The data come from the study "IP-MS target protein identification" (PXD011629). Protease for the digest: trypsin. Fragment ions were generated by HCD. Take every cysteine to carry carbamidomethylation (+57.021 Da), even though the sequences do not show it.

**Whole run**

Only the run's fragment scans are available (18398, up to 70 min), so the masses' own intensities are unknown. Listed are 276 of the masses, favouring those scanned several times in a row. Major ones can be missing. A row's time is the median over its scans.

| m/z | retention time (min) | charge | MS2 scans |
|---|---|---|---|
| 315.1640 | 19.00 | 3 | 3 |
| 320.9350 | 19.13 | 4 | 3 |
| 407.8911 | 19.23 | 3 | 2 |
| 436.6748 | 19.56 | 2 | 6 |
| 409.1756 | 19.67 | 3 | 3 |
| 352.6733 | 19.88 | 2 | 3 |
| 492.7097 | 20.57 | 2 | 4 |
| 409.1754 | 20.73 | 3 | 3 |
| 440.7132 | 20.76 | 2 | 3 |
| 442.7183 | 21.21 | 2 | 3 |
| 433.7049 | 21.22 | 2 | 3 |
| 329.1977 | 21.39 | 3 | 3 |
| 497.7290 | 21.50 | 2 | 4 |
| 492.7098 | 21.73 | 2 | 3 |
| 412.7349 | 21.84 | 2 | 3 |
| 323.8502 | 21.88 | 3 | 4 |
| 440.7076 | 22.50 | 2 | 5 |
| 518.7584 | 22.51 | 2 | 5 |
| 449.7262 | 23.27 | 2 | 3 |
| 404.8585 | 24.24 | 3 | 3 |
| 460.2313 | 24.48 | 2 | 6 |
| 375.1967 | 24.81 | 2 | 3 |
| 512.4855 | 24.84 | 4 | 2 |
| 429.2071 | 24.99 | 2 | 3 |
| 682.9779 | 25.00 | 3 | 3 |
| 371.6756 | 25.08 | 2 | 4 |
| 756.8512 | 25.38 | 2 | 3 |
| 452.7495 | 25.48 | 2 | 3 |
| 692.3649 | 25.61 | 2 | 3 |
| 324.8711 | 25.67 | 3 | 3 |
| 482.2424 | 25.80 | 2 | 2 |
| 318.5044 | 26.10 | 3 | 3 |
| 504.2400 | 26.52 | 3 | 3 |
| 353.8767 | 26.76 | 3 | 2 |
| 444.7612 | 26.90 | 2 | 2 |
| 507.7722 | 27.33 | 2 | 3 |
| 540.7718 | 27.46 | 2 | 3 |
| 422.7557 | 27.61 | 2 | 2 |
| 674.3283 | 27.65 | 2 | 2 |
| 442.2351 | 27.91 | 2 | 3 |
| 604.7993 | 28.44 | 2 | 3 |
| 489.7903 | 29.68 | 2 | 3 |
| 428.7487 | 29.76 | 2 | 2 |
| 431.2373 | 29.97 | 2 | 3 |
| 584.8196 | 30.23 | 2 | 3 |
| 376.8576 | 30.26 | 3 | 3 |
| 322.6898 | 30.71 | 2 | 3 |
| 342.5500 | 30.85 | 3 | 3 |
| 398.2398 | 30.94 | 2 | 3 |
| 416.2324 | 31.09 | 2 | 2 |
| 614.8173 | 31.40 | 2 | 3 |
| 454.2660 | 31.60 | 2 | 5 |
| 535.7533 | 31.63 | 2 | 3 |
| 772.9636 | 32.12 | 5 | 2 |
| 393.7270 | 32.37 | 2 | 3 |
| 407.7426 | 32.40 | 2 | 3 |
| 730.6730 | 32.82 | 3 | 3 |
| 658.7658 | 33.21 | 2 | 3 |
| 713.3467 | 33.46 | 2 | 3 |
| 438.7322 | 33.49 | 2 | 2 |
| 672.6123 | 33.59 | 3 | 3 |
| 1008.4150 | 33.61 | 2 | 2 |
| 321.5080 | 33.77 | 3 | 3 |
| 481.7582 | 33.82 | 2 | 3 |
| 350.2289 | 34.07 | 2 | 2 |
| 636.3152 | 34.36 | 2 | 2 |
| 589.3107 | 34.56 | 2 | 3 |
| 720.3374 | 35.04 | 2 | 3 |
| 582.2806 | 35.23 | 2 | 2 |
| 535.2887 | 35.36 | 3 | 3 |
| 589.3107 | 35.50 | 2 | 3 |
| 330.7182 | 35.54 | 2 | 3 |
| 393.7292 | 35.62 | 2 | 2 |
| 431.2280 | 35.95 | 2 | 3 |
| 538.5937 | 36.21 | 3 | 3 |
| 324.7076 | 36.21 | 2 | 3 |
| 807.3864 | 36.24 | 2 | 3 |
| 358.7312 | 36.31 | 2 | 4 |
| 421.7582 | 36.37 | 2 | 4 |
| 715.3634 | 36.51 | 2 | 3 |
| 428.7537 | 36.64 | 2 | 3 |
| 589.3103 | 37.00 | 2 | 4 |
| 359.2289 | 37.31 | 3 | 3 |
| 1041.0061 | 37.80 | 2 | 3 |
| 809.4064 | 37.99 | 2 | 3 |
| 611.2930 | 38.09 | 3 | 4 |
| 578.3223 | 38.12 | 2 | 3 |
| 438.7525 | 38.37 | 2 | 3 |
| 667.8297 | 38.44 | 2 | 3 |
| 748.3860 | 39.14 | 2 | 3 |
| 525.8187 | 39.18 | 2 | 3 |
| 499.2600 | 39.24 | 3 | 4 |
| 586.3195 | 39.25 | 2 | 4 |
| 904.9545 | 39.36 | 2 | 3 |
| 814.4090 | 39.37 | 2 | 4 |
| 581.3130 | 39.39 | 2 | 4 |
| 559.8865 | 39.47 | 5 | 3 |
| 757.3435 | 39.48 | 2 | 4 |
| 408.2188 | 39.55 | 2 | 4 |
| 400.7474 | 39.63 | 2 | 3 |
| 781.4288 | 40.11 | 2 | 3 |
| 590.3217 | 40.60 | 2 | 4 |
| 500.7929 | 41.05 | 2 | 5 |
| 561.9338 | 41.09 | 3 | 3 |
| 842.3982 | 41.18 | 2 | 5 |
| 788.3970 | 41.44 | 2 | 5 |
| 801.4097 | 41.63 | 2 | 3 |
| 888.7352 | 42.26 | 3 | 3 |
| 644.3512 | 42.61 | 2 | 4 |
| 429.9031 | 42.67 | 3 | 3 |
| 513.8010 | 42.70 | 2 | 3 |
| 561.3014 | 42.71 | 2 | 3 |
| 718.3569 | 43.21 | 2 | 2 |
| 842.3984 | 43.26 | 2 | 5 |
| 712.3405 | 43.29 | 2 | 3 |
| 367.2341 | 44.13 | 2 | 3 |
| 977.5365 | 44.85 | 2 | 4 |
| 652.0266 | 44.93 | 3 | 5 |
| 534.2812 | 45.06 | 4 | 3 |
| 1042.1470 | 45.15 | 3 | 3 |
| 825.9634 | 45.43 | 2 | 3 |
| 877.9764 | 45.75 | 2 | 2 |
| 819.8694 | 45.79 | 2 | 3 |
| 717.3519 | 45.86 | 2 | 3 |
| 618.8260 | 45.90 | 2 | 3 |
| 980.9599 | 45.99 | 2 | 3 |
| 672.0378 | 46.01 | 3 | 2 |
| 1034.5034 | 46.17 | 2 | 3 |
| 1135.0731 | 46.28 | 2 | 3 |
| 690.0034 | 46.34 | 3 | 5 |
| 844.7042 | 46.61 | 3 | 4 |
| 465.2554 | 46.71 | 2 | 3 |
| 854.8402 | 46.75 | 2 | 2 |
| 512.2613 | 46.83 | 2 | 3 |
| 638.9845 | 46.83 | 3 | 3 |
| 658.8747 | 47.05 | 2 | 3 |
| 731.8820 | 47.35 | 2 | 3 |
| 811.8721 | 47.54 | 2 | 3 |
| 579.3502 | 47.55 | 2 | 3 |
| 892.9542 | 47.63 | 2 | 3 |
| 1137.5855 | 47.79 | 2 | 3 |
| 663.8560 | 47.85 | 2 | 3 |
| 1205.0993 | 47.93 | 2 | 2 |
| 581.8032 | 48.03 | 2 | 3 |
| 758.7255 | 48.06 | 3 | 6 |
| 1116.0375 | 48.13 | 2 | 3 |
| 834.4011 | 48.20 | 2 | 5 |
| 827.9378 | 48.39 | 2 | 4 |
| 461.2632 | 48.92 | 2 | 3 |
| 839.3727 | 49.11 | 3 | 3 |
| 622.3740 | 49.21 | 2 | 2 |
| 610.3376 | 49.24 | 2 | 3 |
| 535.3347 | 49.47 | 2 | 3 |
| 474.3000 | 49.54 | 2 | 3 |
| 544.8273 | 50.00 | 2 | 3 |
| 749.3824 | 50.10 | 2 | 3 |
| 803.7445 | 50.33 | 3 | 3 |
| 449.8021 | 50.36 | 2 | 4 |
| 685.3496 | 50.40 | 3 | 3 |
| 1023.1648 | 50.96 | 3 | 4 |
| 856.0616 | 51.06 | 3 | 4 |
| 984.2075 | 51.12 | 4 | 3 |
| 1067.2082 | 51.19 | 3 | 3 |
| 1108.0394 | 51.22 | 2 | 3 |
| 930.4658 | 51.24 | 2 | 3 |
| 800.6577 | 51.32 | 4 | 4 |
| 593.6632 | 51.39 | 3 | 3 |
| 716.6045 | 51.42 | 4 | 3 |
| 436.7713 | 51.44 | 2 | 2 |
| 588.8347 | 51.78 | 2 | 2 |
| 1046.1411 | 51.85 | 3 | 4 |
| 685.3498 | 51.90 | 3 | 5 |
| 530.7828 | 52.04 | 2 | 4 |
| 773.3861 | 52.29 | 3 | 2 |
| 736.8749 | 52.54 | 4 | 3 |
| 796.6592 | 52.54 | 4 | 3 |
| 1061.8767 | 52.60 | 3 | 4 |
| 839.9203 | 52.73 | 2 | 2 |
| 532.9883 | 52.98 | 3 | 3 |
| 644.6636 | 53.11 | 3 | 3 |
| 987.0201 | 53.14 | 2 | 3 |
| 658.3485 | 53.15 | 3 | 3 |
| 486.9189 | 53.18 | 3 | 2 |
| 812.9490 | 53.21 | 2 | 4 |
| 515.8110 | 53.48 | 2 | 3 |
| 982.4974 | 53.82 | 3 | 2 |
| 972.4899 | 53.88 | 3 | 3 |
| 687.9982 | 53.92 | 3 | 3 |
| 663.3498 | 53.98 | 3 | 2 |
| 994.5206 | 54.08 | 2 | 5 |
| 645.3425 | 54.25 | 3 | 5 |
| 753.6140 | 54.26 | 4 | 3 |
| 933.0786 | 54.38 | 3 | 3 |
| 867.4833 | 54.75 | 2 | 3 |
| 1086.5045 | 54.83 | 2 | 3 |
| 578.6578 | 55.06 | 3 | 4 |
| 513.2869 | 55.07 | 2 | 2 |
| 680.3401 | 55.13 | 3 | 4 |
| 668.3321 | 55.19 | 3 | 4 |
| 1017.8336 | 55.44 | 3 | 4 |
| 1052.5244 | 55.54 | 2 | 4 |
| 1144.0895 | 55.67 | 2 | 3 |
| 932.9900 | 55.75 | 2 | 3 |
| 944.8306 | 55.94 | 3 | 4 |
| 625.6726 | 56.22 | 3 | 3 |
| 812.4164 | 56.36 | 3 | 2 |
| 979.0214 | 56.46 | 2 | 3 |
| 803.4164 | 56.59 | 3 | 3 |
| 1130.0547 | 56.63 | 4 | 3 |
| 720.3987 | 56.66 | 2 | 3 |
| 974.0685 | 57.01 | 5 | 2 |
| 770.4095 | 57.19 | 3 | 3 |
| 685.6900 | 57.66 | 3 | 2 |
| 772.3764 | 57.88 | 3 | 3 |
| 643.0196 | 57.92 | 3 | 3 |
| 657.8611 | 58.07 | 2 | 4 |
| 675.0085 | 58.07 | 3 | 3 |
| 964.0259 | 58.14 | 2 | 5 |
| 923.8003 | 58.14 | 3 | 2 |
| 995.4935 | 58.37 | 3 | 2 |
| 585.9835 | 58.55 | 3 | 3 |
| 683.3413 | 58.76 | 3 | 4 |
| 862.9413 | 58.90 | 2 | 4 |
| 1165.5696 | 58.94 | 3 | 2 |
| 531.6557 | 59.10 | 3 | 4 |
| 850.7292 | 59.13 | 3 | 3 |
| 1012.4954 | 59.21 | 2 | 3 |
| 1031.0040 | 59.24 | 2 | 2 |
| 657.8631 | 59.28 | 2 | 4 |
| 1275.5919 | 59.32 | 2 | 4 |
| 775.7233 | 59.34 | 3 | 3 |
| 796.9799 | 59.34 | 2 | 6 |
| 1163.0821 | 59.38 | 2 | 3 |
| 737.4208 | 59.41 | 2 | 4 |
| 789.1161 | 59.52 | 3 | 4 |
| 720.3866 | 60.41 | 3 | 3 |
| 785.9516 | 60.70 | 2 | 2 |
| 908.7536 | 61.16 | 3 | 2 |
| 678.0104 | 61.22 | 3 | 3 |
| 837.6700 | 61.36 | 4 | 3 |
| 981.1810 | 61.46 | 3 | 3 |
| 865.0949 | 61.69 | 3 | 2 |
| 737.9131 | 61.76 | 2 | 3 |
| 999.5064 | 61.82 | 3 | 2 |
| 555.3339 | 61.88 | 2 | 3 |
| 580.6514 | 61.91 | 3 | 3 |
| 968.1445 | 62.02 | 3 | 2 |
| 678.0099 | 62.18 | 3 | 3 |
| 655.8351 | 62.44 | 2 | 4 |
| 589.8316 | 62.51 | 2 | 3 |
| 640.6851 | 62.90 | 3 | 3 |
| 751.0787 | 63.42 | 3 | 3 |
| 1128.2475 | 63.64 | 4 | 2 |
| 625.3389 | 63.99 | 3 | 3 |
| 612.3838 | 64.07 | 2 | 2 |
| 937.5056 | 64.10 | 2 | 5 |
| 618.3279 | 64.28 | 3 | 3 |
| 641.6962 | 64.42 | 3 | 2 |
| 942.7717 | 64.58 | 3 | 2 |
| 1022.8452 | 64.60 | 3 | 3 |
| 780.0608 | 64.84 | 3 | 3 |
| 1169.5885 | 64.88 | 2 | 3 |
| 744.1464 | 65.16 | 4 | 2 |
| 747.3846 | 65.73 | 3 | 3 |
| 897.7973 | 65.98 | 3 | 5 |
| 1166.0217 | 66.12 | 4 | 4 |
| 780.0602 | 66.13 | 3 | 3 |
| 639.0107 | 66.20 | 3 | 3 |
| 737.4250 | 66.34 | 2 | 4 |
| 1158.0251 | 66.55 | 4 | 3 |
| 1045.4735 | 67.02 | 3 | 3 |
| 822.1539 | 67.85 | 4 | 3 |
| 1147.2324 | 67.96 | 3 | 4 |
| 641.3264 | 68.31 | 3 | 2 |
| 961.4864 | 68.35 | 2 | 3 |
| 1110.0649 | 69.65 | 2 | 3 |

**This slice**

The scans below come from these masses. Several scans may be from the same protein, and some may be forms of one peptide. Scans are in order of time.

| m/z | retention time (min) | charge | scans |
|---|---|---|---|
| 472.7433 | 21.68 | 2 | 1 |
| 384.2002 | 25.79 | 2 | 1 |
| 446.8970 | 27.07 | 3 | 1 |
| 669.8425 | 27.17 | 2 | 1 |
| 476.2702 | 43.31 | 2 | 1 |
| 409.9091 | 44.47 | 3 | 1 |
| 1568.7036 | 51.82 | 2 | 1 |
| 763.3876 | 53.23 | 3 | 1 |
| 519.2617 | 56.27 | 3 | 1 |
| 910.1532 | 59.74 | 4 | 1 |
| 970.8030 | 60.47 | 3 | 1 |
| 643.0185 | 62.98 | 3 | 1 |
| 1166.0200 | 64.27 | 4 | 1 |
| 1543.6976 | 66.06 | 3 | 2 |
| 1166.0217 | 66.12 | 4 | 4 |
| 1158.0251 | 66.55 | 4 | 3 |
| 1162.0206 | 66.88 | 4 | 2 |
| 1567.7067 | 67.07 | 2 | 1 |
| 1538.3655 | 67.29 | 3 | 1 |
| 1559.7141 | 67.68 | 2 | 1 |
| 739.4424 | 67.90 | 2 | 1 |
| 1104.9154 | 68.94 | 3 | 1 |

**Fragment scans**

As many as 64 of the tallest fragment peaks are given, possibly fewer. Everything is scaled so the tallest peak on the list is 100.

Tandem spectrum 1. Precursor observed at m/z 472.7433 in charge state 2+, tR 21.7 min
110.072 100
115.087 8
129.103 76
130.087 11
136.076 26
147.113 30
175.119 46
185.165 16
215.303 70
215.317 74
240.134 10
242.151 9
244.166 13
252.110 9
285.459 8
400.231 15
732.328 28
Matched peaks: no assignments
Possible sequences: no peptide assigned

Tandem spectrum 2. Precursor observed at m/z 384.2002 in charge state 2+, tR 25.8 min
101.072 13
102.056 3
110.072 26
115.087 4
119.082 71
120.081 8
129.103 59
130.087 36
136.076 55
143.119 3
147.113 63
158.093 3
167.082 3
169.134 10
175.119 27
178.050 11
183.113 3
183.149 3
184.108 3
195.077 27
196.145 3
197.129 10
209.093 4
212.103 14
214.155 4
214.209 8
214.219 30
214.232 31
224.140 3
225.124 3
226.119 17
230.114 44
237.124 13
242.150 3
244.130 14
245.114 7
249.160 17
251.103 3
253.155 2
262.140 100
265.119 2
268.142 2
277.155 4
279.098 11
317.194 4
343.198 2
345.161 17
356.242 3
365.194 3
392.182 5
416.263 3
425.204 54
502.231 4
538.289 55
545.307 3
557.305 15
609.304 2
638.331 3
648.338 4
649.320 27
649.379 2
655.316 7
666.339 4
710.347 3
Matched peaks:
- 147.113: y1
- 262.140: y2
- 425.204: y3
- 538.289: y4
- 230.114: b3
- 343.198: b4
- 129.103: y1-18
- 130.087: y1-17
- 244.130: y2-18
- 245.114: y2-17
- 648.338: y6-18
- 649.320: y6-17
- 212.103: b3-18
- 242.150: AGL internal
- 249.160: LY-28 internal
- 251.103: YD-28 internal
- 277.155: LY internal
- 279.098: YD internal
- 392.182: LYD internal
- 136.076: immonium Y
Possible sequences:
1) TAGLYDK (almost certain, 99%)

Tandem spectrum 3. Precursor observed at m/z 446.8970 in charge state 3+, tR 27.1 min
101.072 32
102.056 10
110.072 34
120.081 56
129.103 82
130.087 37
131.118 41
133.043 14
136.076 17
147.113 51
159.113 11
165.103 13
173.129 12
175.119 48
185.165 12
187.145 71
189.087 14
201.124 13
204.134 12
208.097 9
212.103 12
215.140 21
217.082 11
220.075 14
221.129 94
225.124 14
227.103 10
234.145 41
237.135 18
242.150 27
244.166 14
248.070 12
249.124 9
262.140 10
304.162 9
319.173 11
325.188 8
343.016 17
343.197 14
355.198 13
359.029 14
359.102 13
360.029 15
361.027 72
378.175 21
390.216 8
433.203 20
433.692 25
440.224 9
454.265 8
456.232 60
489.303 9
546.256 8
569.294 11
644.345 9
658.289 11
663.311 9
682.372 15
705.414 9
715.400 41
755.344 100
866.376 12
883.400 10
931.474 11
Matched peaks:
- 175.119: y1
- 319.173: y3
- 456.232: y4
- 658.289: y6
- 755.344: y7
- 378.175: y7(2+)
- 883.400: y8
- 242.150: b2
- 343.197: b3
- 866.376: y8-17
- 433.203: y8-18(2+)
- 433.692: y8-17(2+)
- 225.124: b2-17
- 325.188: b3-18
- 101.072: immonium Q
- 110.072: immonium H
Possible sequences:
1) LQTLQPSDHGSR (almost certain, 99%)

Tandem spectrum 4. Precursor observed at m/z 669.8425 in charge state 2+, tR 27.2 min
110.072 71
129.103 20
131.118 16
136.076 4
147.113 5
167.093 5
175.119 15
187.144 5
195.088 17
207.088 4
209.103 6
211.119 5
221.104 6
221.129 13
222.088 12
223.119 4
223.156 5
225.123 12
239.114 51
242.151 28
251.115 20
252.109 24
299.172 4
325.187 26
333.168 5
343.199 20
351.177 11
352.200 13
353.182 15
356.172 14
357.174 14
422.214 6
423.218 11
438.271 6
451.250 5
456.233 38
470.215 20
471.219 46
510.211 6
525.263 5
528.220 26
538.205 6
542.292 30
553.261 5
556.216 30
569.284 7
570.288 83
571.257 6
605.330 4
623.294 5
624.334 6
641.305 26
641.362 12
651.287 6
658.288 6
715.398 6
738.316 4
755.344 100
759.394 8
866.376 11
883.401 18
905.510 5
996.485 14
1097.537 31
Same neutral mass as scan 3, at another charge and at about the same time. The peaks in common include scan 3's b2, b3, y1, y4, y6, y7 and y8.
Matched peaks:
- 175.119: y1
- 456.233: y4
- 571.257: y5
- 658.288: y6
- 755.344: y7
- 883.401: y8
- 996.485: y9
- 1097.537: y10
- 242.151: b2
- 343.199: b3
- 738.316: y7-17
- 866.376: y8-17
- 225.123: b2-17
- 325.187: b3-18
- 438.271: b4-18
- 110.072: immonium H
Possible sequences:
1) LQTLQPSDHGSR (almost certain, 99%)

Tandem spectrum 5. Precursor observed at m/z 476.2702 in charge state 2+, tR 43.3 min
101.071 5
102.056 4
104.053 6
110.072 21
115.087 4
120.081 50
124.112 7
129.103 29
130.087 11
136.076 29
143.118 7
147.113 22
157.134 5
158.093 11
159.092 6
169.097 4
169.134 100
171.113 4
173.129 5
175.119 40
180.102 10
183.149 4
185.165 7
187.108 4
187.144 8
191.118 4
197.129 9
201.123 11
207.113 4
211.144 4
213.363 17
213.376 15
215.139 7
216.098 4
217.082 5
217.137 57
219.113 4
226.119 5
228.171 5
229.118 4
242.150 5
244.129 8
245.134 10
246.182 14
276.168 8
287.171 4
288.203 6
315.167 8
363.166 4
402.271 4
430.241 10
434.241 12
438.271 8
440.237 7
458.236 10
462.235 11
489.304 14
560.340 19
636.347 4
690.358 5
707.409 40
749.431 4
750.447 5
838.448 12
Matched peaks:
- 147.113: y1
- 246.182: y2
- 402.271: y4
- 489.304: y5
- 560.340: y6
- 707.409: y7
- 838.448: y8
- 245.134: b2
- 129.103: y1-18
- 130.087: y1-17
- 228.171: y2-18
- 217.137: a2
- 216.098: ASG internal
- 226.119: SGV-18 internal
- 244.129: SGV internal
- 315.167: ASGV internal
- 363.166: FASG internal
- 104.053: immonium M
- 120.081: immonium F
Possible sequences:
1) LMFASGVVK (almost certain, 99%)

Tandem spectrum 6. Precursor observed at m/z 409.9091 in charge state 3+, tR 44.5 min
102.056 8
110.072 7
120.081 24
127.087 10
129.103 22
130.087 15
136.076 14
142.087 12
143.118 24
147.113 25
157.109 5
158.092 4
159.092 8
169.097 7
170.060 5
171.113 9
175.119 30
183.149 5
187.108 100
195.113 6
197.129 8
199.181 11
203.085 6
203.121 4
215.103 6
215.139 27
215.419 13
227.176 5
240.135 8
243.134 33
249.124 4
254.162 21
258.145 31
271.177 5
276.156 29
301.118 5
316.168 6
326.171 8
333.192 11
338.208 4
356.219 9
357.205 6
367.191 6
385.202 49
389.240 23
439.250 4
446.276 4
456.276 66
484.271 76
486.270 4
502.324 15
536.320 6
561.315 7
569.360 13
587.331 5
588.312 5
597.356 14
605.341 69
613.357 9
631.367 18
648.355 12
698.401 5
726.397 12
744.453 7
Matched peaks:
- 147.113: y1
- 276.156: y2
- 389.240: y3
- 502.324: y4
- 631.367: y5
- 744.453: y6
- 254.162: b2
- 385.202: b3
- 484.271: b4
- 597.356: b5
- 726.397: b6
- 129.103: y1-18
- 130.087: y1-17
- 258.145: y2-18
- 613.357: y5-18
- 367.191: b3-18
- 357.205: a3
- 456.276: a4
- 569.360: a5
- 698.401: a6
- 338.208: IEI-18 internal
- 356.219: IEI internal
- 102.056: immonium E
Possible sequences:
1) RPMVIEIIEK (almost certain, 99%)

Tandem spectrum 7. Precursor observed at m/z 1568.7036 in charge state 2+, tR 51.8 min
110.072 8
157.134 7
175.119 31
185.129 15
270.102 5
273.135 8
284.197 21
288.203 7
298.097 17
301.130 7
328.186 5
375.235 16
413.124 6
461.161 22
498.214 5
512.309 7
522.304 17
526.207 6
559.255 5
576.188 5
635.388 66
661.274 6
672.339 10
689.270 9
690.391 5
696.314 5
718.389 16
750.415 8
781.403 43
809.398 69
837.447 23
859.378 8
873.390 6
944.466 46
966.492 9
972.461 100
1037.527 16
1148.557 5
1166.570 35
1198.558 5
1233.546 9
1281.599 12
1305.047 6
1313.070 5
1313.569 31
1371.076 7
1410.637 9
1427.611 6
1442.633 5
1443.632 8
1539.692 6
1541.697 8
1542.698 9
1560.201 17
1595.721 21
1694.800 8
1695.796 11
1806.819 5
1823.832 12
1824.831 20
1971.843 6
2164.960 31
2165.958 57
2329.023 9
Matched peaks:
- 175.119: y1
- 288.203: y2
- 375.235: y3
- 522.304: y4
- 635.388: y5
- 750.415: y6
- 837.447: y7
- 966.492: y8
- 1037.527: y9
- 1166.570: y10
- 1281.599: y11
- 1410.637: y12
- 1595.721: y14
- 1694.800: y15
- 1823.832: y16
- 2164.960: y19
- 185.129: b2
- 284.197: b3
- 512.309: b5
- 672.339: b6
- 809.398: b7
- 972.461: b8
- 1198.558: b10
- 1442.633: b12
- 1541.697: b13
- 1148.557: y10-18
- 1806.819: y16-17
- 157.134: a2
- 781.403: a7
- 944.466: a8
- 1560.201: precursor-17(2+)
- 270.102: CH-28 internal
- 273.135: HY-28 internal
- 298.097: CH internal
- 301.130: HY internal
- 328.186: VLD internal
- 413.124: DCH internal
- 461.161: CHY internal
- 526.207: LDCH internal
- 576.188: DCHY internal
- 110.072: immonium H
- 1443.632: b12 M+1
- 1542.698: b13 M+1
- 1695.796: y15 M+1
- 1824.831: y16 M+1
- 2165.958: y19 M+1
Possible sequences:
1) ALVLDCHYPEDEVGQEDEAESDIFSIR (almost certain, 99%)

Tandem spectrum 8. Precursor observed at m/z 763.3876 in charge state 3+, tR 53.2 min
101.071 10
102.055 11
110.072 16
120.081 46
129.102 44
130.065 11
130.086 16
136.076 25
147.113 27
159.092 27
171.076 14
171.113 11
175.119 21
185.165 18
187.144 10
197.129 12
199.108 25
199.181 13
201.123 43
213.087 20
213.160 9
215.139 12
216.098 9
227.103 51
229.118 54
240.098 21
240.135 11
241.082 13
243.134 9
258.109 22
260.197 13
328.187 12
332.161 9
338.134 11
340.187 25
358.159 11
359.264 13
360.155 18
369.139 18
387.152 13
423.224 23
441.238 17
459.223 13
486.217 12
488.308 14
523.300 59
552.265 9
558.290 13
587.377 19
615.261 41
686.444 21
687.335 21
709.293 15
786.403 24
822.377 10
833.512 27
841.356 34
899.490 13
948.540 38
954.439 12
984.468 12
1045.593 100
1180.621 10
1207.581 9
Matched peaks:
- 147.113: y1
- 260.197: y2
- 359.264: y3
- 488.308: y4
- 587.377: y5
- 686.444: y6
- 833.512: y7
- 948.540: y8
- 1045.593: y9
- 523.300: y9(2+)
- 229.118: b2
- 358.159: b3
- 486.217: b4
- 615.261: b5
- 841.356: b7
- 954.439: b8
- 129.102: y1-18
- 130.086: y1-17
- 201.123: a2
- 171.113: TP-28 internal
- 185.165: VI-28 internal
- 187.144: LT-28 internal
- 197.129: LT-18 internal
- 199.108: TP internal
- 213.087: PN[Deamidated] internal
- 213.160: VI internal
- 215.139: LT internal
- 227.103: EP internal
- 240.098: EQ-18 internal
- 243.134: EL internal
- 258.109: EQ internal
- 328.187: VVE internal
- 340.187: PEL internal
- 360.155: PN[Deamidated]F internal
- 369.139: EEQ-18 internal
- 387.152: EEQ internal
- 459.223: PN[Deamidated]FV internal
- 558.290: PN[Deamidated]FVV internal
- 687.335: PN[Deamidated]FVVE internal
- 101.071: immonium Q
- 102.055: immonium E
- 120.081: immonium F
Possible sequences:
1) VEEQEPELTSTPN[Deamidated]FVVEVIK (almost certain, 99%)

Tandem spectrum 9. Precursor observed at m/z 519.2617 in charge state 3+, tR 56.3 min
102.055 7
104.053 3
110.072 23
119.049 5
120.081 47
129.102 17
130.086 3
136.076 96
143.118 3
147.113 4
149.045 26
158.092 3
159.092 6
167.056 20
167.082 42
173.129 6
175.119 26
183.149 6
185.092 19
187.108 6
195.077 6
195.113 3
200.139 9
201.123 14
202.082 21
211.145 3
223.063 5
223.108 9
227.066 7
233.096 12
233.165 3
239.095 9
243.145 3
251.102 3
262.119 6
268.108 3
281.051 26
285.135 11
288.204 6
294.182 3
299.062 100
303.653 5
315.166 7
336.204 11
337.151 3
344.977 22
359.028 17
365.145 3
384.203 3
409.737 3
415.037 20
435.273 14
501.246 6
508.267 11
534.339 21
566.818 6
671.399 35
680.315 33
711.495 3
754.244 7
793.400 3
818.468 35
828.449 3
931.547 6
Matched peaks:
- 175.119: y1
- 288.204: y2
- 435.273: y3
- 534.339: y4
- 671.399: y5
- 336.204: y5(2+)
- 818.468: y6
- 409.737: y6(2+)
- 931.547: y7
- 566.818: y9(2+)
- 158.092: y1-17
- 102.055: a1
- 233.096: a2
- 315.166: SNI internal
- 365.145: YSN internal
- 384.203: FHV internal
- 104.053: immonium M
- 110.072: immonium H
- 120.081: immonium F
- 136.076: immonium Y
Possible sequences:
1) EMYSNIFHVFIR (almost certain, 99%)

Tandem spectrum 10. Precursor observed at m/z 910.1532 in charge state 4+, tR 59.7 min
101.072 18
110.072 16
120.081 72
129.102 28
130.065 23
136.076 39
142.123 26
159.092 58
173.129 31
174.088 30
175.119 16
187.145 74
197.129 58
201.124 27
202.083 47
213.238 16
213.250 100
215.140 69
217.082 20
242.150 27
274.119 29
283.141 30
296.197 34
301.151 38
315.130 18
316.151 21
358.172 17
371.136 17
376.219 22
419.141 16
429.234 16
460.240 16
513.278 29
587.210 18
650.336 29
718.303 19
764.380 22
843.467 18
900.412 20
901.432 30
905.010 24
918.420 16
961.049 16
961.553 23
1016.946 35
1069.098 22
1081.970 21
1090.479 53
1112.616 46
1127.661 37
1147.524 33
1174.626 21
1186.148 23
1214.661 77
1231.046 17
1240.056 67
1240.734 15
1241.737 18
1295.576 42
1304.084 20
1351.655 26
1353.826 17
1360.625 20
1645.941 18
Matched peaks: no assignments
Possible sequences: no confident match

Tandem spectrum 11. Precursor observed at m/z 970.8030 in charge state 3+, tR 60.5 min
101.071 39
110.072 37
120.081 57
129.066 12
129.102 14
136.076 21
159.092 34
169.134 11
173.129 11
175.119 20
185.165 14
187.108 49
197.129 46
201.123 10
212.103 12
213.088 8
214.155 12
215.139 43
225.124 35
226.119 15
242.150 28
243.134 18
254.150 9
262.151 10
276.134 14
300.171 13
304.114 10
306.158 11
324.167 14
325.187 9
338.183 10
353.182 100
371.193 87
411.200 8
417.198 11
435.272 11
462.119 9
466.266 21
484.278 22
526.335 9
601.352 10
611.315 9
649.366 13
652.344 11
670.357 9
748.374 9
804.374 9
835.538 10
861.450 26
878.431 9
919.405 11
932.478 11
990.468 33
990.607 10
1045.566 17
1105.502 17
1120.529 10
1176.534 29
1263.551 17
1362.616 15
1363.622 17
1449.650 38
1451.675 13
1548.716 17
Matched peaks:
- 187.108: y2
- 324.167: y3
- 611.315: y6
- 306.158: y6(2+)
- 748.374: y7
- 990.468: y10
- 1105.502: y11
- 1176.534: y12
- 1362.616: y13
- 1449.650: y14
- 1548.716: y15
- 1120.529: y21(2+)
- 243.134: b2
- 371.193: b3
- 484.278: b4
- 670.357: b5
- 225.124: b2-18
- 353.182: b3-18
- 466.266: b4-18
- 652.344: b5-18
- 215.139: a2
- 173.129: SI-28 internal
- 201.123: SI internal
- 214.155: IQ-28 internal
- 242.150: IQ internal
- 276.134: FQ internal
- 300.171: LW internal
- 304.114: SSE internal
- 338.183: SIH internal
- 417.198: SSEL internal
- 101.071: immonium Q
- 110.072: immonium H
- 120.081: immonium F
- 159.092: immonium W
- 1363.622: y13 M+1
Possible sequences:
1) EIQLWFQSSELVSWADGGQHSSIHPA via the M+1 peak (almost certain, 99%)

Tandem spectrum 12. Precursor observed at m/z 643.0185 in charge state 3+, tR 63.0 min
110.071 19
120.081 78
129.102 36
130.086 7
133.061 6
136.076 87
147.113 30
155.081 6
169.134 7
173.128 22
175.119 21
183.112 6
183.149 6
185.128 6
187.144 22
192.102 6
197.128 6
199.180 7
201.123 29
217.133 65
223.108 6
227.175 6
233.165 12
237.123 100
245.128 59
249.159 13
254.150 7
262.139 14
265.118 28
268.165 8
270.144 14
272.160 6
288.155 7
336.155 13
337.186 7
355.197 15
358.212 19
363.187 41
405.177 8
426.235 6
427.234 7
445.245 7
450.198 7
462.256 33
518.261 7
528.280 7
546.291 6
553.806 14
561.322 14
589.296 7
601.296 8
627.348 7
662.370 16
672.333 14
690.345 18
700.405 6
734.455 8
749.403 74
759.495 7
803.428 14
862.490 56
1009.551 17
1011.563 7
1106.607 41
Matched peaks:
- 147.113: y1
- 262.139: y2
- 363.187: y3
- 462.256: y4
- 561.322: y5
- 662.370: y6
- 749.403: y7
- 862.490: y8
- 1009.551: y9
- 1106.607: y10
- 553.806: y10(2+)
- 265.118: b2
- 336.155: b3
- 129.102: y1-18
- 130.086: y1-17
- 272.160: y5-18(2+)
- 405.177: b4-18
- 518.261: b5-18
- 589.296: b6-18
- 690.345: b7-18
- 803.428: b8-18
- 237.123: a2
- 173.128: SL-28 internal
- 183.112: SL-18 internal
- 185.128: LA internal
- 201.123: SL internal
- 217.133: PF-28 internal
- 245.128: PF internal
- 270.144: STV-18 internal
- 288.155: STV internal
- 358.212: LPF internal
- 445.245: PFLS internal
- 546.291: PFLST internal
- 120.081: immonium F
- 136.076: immonium Y
Possible sequences:
1) TYASLATLPFLSTVVTDK (almost certain, 99%)

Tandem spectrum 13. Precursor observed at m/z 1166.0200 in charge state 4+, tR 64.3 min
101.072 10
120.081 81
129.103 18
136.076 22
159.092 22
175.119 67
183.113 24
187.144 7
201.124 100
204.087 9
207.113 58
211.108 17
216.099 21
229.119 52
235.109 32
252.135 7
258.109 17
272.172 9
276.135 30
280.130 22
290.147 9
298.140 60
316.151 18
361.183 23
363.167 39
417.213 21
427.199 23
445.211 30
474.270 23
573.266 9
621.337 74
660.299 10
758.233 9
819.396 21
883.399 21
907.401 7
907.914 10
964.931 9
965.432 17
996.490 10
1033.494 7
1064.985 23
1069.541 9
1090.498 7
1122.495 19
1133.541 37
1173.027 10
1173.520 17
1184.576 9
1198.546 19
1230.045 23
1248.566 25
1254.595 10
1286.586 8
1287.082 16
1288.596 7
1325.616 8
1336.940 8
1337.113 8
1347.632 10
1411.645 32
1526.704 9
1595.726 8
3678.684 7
Matched peaks:
- 175.119: y1
- 290.147: y2
- 361.183: y3
- 474.270: y4
- 621.337: y5
- 883.399: y7
- 996.490: y8
- 1133.541: y9
- 1248.566: y10
- 1411.645: y11
- 964.931: y15(2+)
- 1064.985: y17(2+)
- 1122.495: y18(2+)
- 1173.027: y19(2+)
- 1230.045: y20(2+)
- 1286.586: y21(2+)
- 1337.113: y22(2+)
- 229.119: b2
- 316.151: b3
- 965.432: b9
- 819.396: y7-64
- 1069.541: y9-64
- 1184.576: y10-64
- 1347.632: y11-64
- 1090.498: y18-64(2+)
- 1254.595: y21-64(2+)
- 3678.684: y30-18
- 211.108: b2-18
- 298.140: b3-18
- 445.211: b4-18
- 573.266: b5-18
- 660.299: b6-18
- 201.124: a2
- 207.113: SF-28 internal
- 216.099: QS internal
- 235.109: SF internal
- 276.135: FQ internal
- 363.167: SFQ internal
- 101.072: immonium Q
- 120.081: immonium F
- 136.076: immonium Y
- 159.092: immonium W
- 1173.520: y19(2+) M+1
- 1287.082: y21(2+) M+1
Possible sequences:
1) EVSFQSTGESEWKDTNYTLNTDSLDW[Dioxidation]ALYDHLM[Oxidation]DFLADR (highly likely, 85%)
2) other (less likely, 15%)

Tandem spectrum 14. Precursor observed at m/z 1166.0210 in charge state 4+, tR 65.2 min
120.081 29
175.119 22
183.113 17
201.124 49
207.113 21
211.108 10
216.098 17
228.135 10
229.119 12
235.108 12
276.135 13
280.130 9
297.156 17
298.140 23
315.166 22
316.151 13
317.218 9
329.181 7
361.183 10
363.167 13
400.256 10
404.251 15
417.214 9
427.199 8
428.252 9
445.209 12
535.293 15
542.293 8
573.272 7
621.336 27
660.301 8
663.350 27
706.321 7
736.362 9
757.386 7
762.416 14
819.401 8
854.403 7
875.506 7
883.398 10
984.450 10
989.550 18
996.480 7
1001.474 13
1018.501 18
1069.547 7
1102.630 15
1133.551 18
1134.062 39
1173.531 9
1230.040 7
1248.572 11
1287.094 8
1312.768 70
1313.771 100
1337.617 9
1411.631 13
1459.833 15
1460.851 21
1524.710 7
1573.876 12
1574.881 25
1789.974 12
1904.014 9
Matched peaks:
- 175.119: y1
- 361.183: y3
- 621.336: y5
- 736.362: y6
- 883.398: y7
- 996.480: y8
- 1133.551: y9
- 1248.572: y10
- 1411.631: y11
- 706.321: y11(2+)
- 1524.710: y12
- 1230.040: y20(2+)
- 229.119: b2
- 316.151: b3
- 819.401: y7-64
- 1069.547: y9-64
- 211.108: b2-18
- 298.140: b3-18
- 445.209: b4-18
- 573.272: b5-18
- 660.301: b6-18
- 201.124: a2
- 329.181: TLN internal
- 363.167: SFQ internal
- 120.081: immonium F
Possible sequences:
1) EVSFQSTGESEWKDTNYTLNTDSLDW[Dioxidation]ALYDHLM[Oxidation]DFLADR (less likely, 30%)
2) EVSFQSTGESEW[Dioxidation]KDTNYTLNTDSLDWALYDHLM[Oxidation]DFLADR (less likely, 5%)
3) other (more likely than not, 65%)
The site of the modification is ambiguous.

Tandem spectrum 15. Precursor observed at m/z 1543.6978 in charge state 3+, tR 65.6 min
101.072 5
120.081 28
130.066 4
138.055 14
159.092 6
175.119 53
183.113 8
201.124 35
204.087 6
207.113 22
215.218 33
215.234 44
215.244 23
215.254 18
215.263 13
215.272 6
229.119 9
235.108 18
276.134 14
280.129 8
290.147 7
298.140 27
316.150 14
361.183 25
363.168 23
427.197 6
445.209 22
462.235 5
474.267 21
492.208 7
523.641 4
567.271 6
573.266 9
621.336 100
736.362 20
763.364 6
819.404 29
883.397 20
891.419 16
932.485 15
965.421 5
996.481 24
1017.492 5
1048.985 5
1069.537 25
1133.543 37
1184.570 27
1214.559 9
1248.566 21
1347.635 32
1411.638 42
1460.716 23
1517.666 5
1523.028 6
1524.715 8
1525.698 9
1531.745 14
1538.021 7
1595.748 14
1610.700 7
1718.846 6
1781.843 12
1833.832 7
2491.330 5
Against scan 13, this peptide measures about 31.98 Da lighter. Shared peaks include that scan's y3, y4, y5, y7, y8, y9, y10 and y11. Moved by the same mass, divided by the ion's charge: that scan's y17(2+) to 1048.985.
Matched peaks:
- 175.119: y1
- 290.147: y2
- 361.183: y3
- 474.267: y4
- 621.336: y5
- 736.362: y6
- 883.397: y7
- 996.481: y8
- 1133.543: y9
- 567.271: y9(2+)
- 1248.566: y10
- 1411.638: y11
- 1524.715: y12
- 1595.748: y13
- 1781.843: y14
- 891.419: y14(2+)
- 1048.985: y17(2+)
- 229.119: b2
- 316.150: b3
- 965.421: b9
- 1610.700: b14
- 1517.666: b26(2+)
- 819.404: y7-64
- 932.485: y8-64
- 1069.537: y9-64
- 1184.570: y10-64
- 1347.635: y11-64
- 1460.716: y12-64
- 1531.745: y13-64
- 298.140: b3-18
- 445.209: b4-18
- 573.266: b5-18
- 201.124: a2
- 1538.021: precursor-17(3+)
- 207.113: SF-28 internal
- 235.108: SF internal
- 276.134: FQ internal
- 363.168: SFQ internal
- 462.235: VSFQ internal
- 101.072: immonium Q
- 120.081: immonium F
- 159.092: immonium W
Possible sequences:
1) EVSFQSTGESEWKDTNYTLNTDSLDWALYDHLM[Oxidation]DFLADR (almost certain, 99%)

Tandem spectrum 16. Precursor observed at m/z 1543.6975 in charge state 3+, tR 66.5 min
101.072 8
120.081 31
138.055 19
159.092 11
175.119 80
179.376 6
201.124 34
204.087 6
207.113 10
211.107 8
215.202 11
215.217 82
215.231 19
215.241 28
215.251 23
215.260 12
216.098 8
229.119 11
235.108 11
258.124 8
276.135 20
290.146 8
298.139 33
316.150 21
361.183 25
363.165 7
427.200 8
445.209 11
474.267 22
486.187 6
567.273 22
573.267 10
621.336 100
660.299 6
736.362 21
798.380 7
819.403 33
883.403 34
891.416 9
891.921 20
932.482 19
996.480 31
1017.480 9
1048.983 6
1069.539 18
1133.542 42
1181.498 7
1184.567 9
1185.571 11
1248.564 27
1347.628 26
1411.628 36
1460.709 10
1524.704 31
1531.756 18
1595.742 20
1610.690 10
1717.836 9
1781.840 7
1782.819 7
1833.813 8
The same precursor as scan 15. The peaks in common include that scan's y9(2+), y10, y11, y12, y13, y14, y14(2+) and y17(2+).
Matched peaks:
- 175.119: y1
- 290.146: y2
- 361.183: y3
- 474.267: y4
- 621.336: y5
- 736.362: y6
- 883.403: y7
- 996.480: y8
- 1133.542: y9
- 567.273: y9(2+)
- 1248.564: y10
- 1411.628: y11
- 1524.704: y12
- 1595.742: y13
- 798.380: y13(2+)
- 1781.840: y14
- 891.416: y14(2+)
- 1048.983: y17(2+)
- 229.119: b2
- 316.150: b3
- 1181.498: b11
- 1610.690: b14
- 819.403: y7-64
- 932.482: y8-64
- 1069.539: y9-64
- 1184.567: y10-64
- 1347.628: y11-64
- 1460.709: y12-64
- 1531.756: y13-64
- 1717.836: y14-64
- 211.107: b2-18
- 298.139: b3-18
- 445.209: b4-18
- 573.267: b5-18
- 660.299: b6-18
- 201.124: a2
- 207.113: SF-28 internal
- 216.098: QS internal
- 235.108: SF internal
- 258.124: WA internal
- 276.135: FQ internal
- 363.165: SFQ internal
- 101.072: immonium Q
- 120.081: immonium F
- 159.092: immonium W
- 891.921: y14(2+) M+1
- 1185.571: y10-64 M+1
Possible sequences:
1) EVSFQSTGESEWKDTNYTLNTDSLDWALYDHLM[Oxidation]DFLADR (almost certain, 99%)

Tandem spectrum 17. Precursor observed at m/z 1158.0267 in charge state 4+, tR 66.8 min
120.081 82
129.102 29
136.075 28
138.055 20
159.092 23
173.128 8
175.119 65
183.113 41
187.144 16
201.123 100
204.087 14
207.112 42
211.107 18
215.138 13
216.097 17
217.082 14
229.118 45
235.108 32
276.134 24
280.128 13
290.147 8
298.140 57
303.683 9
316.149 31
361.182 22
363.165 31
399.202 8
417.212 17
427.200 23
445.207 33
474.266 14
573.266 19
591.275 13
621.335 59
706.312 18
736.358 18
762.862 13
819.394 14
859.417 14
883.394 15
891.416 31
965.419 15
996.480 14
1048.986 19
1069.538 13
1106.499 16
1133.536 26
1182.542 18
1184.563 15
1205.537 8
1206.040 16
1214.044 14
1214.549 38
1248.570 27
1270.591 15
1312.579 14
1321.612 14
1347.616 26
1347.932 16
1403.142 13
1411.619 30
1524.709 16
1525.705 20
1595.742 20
Same neutral mass as scan 15, at another charge. The peaks in common include scan 15's y8, y9, y10, y11, y12, y13, y14(2+) and y17(2+).
Matched peaks:
- 175.119: y1
- 290.147: y2
- 361.182: y3
- 474.266: y4
- 621.335: y5
- 736.358: y6
- 883.394: y7
- 996.480: y8
- 1133.536: y9
- 1248.570: y10
- 1411.619: y11
- 706.312: y11(2+)
- 1524.709: y12
- 762.862: y12(2+)
- 1595.742: y13
- 891.416: y14(2+)
- 1048.986: y17(2+)
- 1106.499: y18(2+)
- 1214.044: y20(2+)
- 1270.591: y21(2+)
- 229.118: b2
- 316.149: b3
- 591.275: b5
- 965.419: b9
- 819.394: y7-64
- 1069.538: y9-64
- 1184.563: y10-64
- 859.417: y14-64(2+)
- 1205.537: y20-17(2+)
- 211.107: b2-18
- 298.140: b3-18
- 445.207: b4-18
- 573.266: b5-18
- 201.123: a2
- 187.144: TL-28 internal
- 207.112: SF-28 internal
- 215.138: TL internal
- 216.097: QS internal
- 217.082: ES internal
- 235.108: SF internal
- 276.134: FQ internal
- 363.165: SFQ internal
- 120.081: immonium F
- 136.075: immonium Y
- 159.092: immonium W
- 1206.040: y20-17(2+) M+1
- 1214.549: y20(2+) M+1
- 1525.705: y12 M+1
Possible sequences:
1) EVSFQSTGESEWKDTNYTLNTDSLDWALYDHLM[Oxidation]DFLADR (almost certain, 99%)

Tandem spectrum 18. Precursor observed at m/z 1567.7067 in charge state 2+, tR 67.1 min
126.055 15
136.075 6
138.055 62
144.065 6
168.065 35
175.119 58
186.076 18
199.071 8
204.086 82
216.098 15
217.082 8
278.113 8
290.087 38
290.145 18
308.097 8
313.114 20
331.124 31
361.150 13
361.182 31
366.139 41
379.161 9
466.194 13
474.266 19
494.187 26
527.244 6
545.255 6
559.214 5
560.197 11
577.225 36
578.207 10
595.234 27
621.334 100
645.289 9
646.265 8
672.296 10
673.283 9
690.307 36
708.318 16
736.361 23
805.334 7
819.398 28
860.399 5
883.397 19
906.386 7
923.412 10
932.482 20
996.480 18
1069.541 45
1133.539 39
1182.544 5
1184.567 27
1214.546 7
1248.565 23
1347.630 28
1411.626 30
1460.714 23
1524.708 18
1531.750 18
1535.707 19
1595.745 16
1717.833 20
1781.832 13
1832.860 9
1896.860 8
Against scan 16, the neutral mass is about 1494.67 Da lighter. The peaks in common include that scan's y7, y8, y9, y10, y11, y12, y13 and y14.
Matched peaks:
- 175.119: y1
- 290.145: y2
- 361.182: y3
- 474.266: y4
- 621.334: y5
- 736.361: y6
- 883.397: y7
- 996.480: y8
- 1133.539: y9
- 1248.565: y10
- 1411.626: y11
- 1524.708: y12
- 1595.745: y13
- 1781.832: y14
- 1896.860: y15
- 217.082: b2
- 331.124: b3
- 494.187: b4
- 595.234: b5
- 708.318: b6
- 923.412: b8
- 819.398: y7-64
- 932.482: y8-64
- 1069.541: y9-64
- 1184.567: y10-64
- 1347.630: y11-64
- 1460.714: y12-64
- 1531.750: y13-64
- 1717.833: y14-64
- 1832.860: y15-64
- 199.071: b2-18
- 313.114: b3-18
- 577.225: b5-18
- 578.207: b5-17
- 690.307: b6-18
- 805.334: b7-17
- 906.386: b8-17
- 466.194: a4
- 1535.707: precursor-64(2+)
- 216.098: TN internal
- 278.113: NY internal
- 361.150: TNY-18 internal
- 379.161: TNY internal
- 136.075: immonium Y
Possible sequences:
1) DTNYTLNTDSLDWALYDHLM[Oxidation]DFLADR (almost certain, 99%)

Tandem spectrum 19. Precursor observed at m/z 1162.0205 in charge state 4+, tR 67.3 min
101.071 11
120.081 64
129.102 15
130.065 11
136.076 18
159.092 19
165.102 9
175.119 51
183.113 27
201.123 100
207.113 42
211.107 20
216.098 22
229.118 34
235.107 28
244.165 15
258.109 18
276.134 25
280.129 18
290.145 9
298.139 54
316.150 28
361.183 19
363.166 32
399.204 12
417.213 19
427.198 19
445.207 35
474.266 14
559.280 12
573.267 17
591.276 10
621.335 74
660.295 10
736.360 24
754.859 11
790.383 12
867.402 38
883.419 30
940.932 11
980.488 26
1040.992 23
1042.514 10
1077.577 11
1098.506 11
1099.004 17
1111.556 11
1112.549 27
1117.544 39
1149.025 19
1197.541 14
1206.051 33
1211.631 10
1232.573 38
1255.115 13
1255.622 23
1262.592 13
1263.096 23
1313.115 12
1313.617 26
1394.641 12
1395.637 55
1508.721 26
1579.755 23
Compared with scan 13, the neutral mass is about 16.00 Da lighter. The peaks in common include that scan's b2, b3, y1, y2, y3, y4 and y5. Shifted by that mass: that scan's y7 to 867.402, y8 to 980.488, y9 to 1117.544, y10 to 1232.573, y11 to 1395.637.
Matched peaks:
- 175.119: y1
- 290.145: y2
- 361.183: y3
- 474.266: y4
- 621.335: y5
- 736.360: y6
- 867.402: y7
- 980.488: y8
- 1117.544: y9
- 559.280: y9(2+)
- 1232.573: y10
- 1395.637: y11
- 1508.721: y12
- 754.859: y12(2+)
- 1579.755: y13
- 790.383: y13(2+)
- 883.419: y14(2+)
- 940.932: y15(2+)
- 1040.992: y17(2+)
- 1098.506: y18(2+)
- 1149.025: y19(2+)
- 1206.051: y20(2+)
- 1262.592: y21(2+)
- 1313.115: y22(2+)
- 1394.641: y23(2+)
- 229.118: b2
- 316.150: b3
- 591.276: b5
- 1197.541: y20-17(2+)
- 211.107: b2-18
- 298.139: b3-18
- 445.207: b4-18
- 573.267: b5-18
- 660.295: b6-18
- 201.123: a2
- 207.113: SF-28 internal
- 216.098: QS internal
- 235.107: SF internal
- 276.134: FQ internal
- 363.166: SFQ internal
- 101.071: immonium Q
- 120.081: immonium F
- 136.076: immonium Y
- 159.092: immonium W
- 1099.004: y18(2+) M+1
- 1263.096: y21(2+) M+1
- 1313.617: y22(2+) M+1
Possible sequences:
1) EVSFQSTGESEW[Dioxidation]KDTNYTLNTDSLDWALYDHLMDFLADR (more likely than not, 70%)
2) other (less likely, 30%)

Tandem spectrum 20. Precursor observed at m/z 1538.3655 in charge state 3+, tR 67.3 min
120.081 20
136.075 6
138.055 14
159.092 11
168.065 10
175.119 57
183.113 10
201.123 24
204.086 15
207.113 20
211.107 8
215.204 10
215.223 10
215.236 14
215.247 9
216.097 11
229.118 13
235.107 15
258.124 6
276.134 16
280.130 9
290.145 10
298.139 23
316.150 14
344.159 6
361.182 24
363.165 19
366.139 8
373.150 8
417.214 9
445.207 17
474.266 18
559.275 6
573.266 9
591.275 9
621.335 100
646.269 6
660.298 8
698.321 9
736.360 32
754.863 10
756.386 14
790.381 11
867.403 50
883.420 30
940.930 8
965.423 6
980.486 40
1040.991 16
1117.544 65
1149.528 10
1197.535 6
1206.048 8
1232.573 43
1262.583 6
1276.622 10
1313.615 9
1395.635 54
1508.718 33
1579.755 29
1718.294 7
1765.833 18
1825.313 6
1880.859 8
Compared with scan 16, the neutral mass is about 16.00 Da lighter. Recurring here: that scan's b2, b3, y1, y2, y3, y4, y5 and y6. Moved by the same mass, divided by the ion's charge: that scan's y7 to 867.403, y8 to 980.486, y9 to 1117.544, y9(2+) to 559.275, y10 to 1232.573.
Matched peaks:
- 175.119: y1
- 290.145: y2
- 361.182: y3
- 474.266: y4
- 621.335: y5
- 736.360: y6
- 867.403: y7
- 980.486: y8
- 1117.544: y9
- 559.275: y9(2+)
- 1232.573: y10
- 1395.635: y11
- 698.321: y11(2+)
- 1508.718: y12
- 754.863: y12(2+)
- 1579.755: y13
- 790.381: y13(2+)
- 1765.833: y14
- 883.420: y14(2+)
- 1880.859: y15
- 940.930: y15(2+)
- 1040.991: y17(2+)
- 1206.048: y20(2+)
- 1262.583: y21(2+)
- 229.118: b2
- 316.150: b3
- 591.275: b5
- 965.423: b9
- 344.159: y3-17
- 1197.535: y20-17(2+)
- 211.107: b2-18
- 298.139: b3-18
- 445.207: b4-18
- 573.266: b5-18
- 660.298: b6-18
- 201.123: a2
- 207.113: SF-28 internal
- 216.097: QS internal
- 235.107: SF internal
- 258.124: WA internal
- 276.134: FQ internal
- 363.165: SFQ internal
- 373.150: DWA internal
- 120.081: immonium F
- 136.075: immonium Y
- 159.092: immonium W
Possible sequences:
1) EVSFQSTGESEWKDTNYTLNTDSLDWALYDHLMDFLADR (almost certain, 99%)

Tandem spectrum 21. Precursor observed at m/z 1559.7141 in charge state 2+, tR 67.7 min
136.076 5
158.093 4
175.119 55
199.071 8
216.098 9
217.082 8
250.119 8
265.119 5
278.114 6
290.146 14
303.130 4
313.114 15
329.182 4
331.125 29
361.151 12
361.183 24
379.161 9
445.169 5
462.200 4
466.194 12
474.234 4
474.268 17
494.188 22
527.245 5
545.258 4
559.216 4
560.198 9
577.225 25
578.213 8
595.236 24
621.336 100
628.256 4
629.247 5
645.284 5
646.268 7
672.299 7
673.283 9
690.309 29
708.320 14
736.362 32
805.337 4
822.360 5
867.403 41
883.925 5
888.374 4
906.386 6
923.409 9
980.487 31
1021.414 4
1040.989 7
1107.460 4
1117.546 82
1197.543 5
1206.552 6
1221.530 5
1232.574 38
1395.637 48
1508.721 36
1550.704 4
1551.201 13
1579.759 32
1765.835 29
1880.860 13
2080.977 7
Compared with scan 18, the neutral mass is about 15.99 Da lighter. Recurring here: scan 18's b6, b8, y1, y2, y3, y4, y5 and y6. Moved by the same mass: scan 18's y7 to 867.403, y8 to 980.487, y9 to 1117.546, y10 to 1232.574, y11 to 1395.637.
Matched peaks:
- 175.119: y1
- 290.146: y2
- 361.183: y3
- 474.268: y4
- 621.336: y5
- 736.362: y6
- 867.403: y7
- 980.487: y8
- 1117.546: y9
- 1232.574: y10
- 1395.637: y11
- 1508.721: y12
- 1579.759: y13
- 1765.835: y14
- 1880.860: y15
- 2080.977: y17
- 1040.989: y17(2+)
- 217.082: b2
- 331.125: b3
- 494.188: b4
- 595.236: b5
- 708.320: b6
- 822.360: b7
- 923.409: b8
- 158.093: y1-17
- 1197.543: y20-17(2+)
- 199.071: b2-18
- 313.114: b3-18
- 577.225: b5-18
- 578.213: b5-17
- 690.309: b6-18
- 805.337: b7-17
- 906.386: b8-17
- 1021.414: b9-17
- 1107.460: b10-18
- 1221.530: b11-17
- 303.130: a3
- 466.194: a4
- 1550.704: precursor-18(2+)
- 1551.201: precursor-17(2+)
- 216.098: TN internal
- 250.119: NY-28 internal
- 265.119: YT internal
- 278.114: NY internal
- 329.182: TLN internal
- 361.151: TNY-18 internal
- 379.161: TNY internal
- 136.076: immonium Y
Possible sequences:
1) DTNYTLNTDSLDWALYDHLMDFLADR (almost certain, 99%)

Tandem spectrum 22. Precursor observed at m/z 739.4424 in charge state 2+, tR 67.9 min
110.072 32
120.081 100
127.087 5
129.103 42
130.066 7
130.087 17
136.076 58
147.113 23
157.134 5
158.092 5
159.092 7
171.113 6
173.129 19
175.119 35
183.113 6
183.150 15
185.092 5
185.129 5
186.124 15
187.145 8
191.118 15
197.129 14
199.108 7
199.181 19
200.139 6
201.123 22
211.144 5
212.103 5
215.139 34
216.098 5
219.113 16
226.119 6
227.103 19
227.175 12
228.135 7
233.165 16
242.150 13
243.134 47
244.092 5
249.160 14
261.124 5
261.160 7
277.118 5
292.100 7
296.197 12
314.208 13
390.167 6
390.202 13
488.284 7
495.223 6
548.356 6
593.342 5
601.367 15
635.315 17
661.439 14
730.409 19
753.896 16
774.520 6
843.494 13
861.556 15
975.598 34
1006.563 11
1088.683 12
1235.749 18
Matched peaks:
- 175.119: y1
- 548.356: y4
- 661.439: y5
- 774.520: y6
- 861.556: y7
- 975.598: y8
- 1088.683: y9
- 1235.749: y10
- 243.134: b2
- 390.202: b3
- 158.092: y1-17
- 215.139: a2
- 296.197: SII-18 internal
- 314.208: SII internal
- 120.081: immonium F
Possible sequences:
1) LEFINSIILFLR (almost certain, 99%)

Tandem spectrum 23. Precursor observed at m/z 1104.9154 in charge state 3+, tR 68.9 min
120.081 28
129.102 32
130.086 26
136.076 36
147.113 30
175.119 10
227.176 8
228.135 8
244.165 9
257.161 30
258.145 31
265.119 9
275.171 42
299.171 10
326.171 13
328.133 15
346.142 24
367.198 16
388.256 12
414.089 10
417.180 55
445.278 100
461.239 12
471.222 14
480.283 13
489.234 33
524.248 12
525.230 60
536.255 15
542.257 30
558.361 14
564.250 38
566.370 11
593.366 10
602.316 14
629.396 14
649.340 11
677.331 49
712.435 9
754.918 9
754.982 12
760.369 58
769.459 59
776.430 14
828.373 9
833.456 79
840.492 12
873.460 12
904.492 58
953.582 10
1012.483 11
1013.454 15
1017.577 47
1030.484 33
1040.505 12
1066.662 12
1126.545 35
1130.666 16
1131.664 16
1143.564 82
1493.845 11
Matched peaks:
- 147.113: y1
- 275.171: y2
- 388.256: y3
- 445.278: y4
- 558.361: y5
- 629.396: y6
- 776.430: y7
- 833.456: y8
- 904.492: y9
- 1017.577: y10
- 1130.666: y11
- 1493.845: y14
- 471.222: b4
- 542.257: b5
- 1030.484: b9
- 1143.564: b10
- 129.102: y1-18
- 130.086: y1-17
- 257.161: y2-18
- 258.145: y2-17
- 712.435: y7-64
- 769.459: y8-64
- 840.492: y9-64
- 953.582: y10-64
- 1066.662: y11-64
- 524.248: b5-18
- 525.230: b5-17
- 1012.483: b9-18
- 1013.454: b9-17
- 1126.545: b10-17
- 227.176: LL internal
- 228.135: LN internal
- 265.119: TY internal
- 299.171: LNA internal
- 326.171: PDL internal
- 328.133: PTM[Oxidation]-18 internal
- 346.142: PTM[Oxidation] internal
- 417.180: PTM[Oxidation]A internal
- 489.234: PDLY internal
- 564.250: PTM[Oxidation]AF internal
- 602.316: PDLYI internal
- 677.331: PTM[Oxidation]AFI internal
- 120.081: immonium F
- 136.076: immonium Y
- 1131.664: y11 M+1
Possible sequences:
1) QDLNAPDLYIPTM[Oxidation]AFITYVLLAGM[Oxidation]ALGIQK (almost certain, 99%)

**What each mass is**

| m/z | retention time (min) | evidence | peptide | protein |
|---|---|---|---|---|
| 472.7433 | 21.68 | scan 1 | not assigned | - |
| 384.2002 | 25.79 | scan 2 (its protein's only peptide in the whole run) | TAGLYDK | pappab (rests on one peptide) |
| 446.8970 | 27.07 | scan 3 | LQTLQPSDHGSR | SLC25A38 |
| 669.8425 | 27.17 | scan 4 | LQTLQPSDHGSR | SLC25A38 |
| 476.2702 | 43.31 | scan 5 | LMFASGVVK | LMF2 |
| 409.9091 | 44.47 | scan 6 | RPMVIEIIEK | TMEM126B |
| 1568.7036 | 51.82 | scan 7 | ALVLDCHYPEDEVGQEDEAESDIFSIR | C1QBP |
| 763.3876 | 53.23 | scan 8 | VEEQEPELTSTPN[Deamidated]FVVEVIK | C1QBP |
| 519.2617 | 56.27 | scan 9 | EMYSNIFHVFIR | SLC25A42 |
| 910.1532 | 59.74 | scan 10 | not assigned | - |
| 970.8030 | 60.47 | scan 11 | EIQLWFQSSELVSWADGGQHSSIHPA via the M+1 peak | NME4 |
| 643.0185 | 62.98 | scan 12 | TYASLATLPFLSTVVTDK | TMEM126B |
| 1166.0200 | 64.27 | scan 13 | EVSFQSTGESEWKDTNYTLNTDSLDW[Dioxidation]ALYDHLM[Oxidation]DFLADR | C1QBP |
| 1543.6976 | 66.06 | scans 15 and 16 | EVSFQSTGESEWKDTNYTLNTDSLDWALYDHLM[Oxidation]DFLADR | C1QBP |
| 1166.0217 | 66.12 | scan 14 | EVSFQSTGESEWKDTNYTLNTDSLDW[Dioxidation]ALYDHLM[Oxidation]DFLADR (only a guess) | C1QBP, if the peptide is right |
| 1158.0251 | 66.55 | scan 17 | EVSFQSTGESEWKDTNYTLNTDSLDWALYDHLM[Oxidation]DFLADR | C1QBP |
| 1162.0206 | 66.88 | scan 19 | EVSFQSTGESEW[Dioxidation]KDTNYTLNTDSLDWALYDHLMDFLADR (uncertain) | C1QBP, if the peptide is right |
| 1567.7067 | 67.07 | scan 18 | DTNYTLNTDSLDWALYDHLM[Oxidation]DFLADR | C1QBP |
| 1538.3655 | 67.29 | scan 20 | EVSFQSTGESEWKDTNYTLNTDSLDWALYDHLMDFLADR | C1QBP |
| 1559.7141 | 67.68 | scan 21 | DTNYTLNTDSLDWALYDHLMDFLADR | C1QBP |
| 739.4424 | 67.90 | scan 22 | LEFINSIILFLR | CHI3L2 |
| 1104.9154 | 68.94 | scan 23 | QDLNAPDLYIPTM[Oxidation]AFITYVLLAGM[Oxidation]ALGIQK | YIF1A |

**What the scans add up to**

- Scans 6 and 12: 2 peptides of Complex I assembly factor TMEM126B, mitochondrial (TMEM126B, Q8IUX1, Homo sapiens). These scans cover residues 50-59 and 106-123 of its 230 residues.
- Scans 7, 8, 13, 15, 16, 17, 18, 20 and 21: 4 peptides of Complement component 1 Q subcomponent-binding protein, mitochondrial (C1QBP, Q07021, Homo sapiens). These scans cover residues 155-174 and 181-246 of its 282 residues. Scans 14 and 19 may belong here too.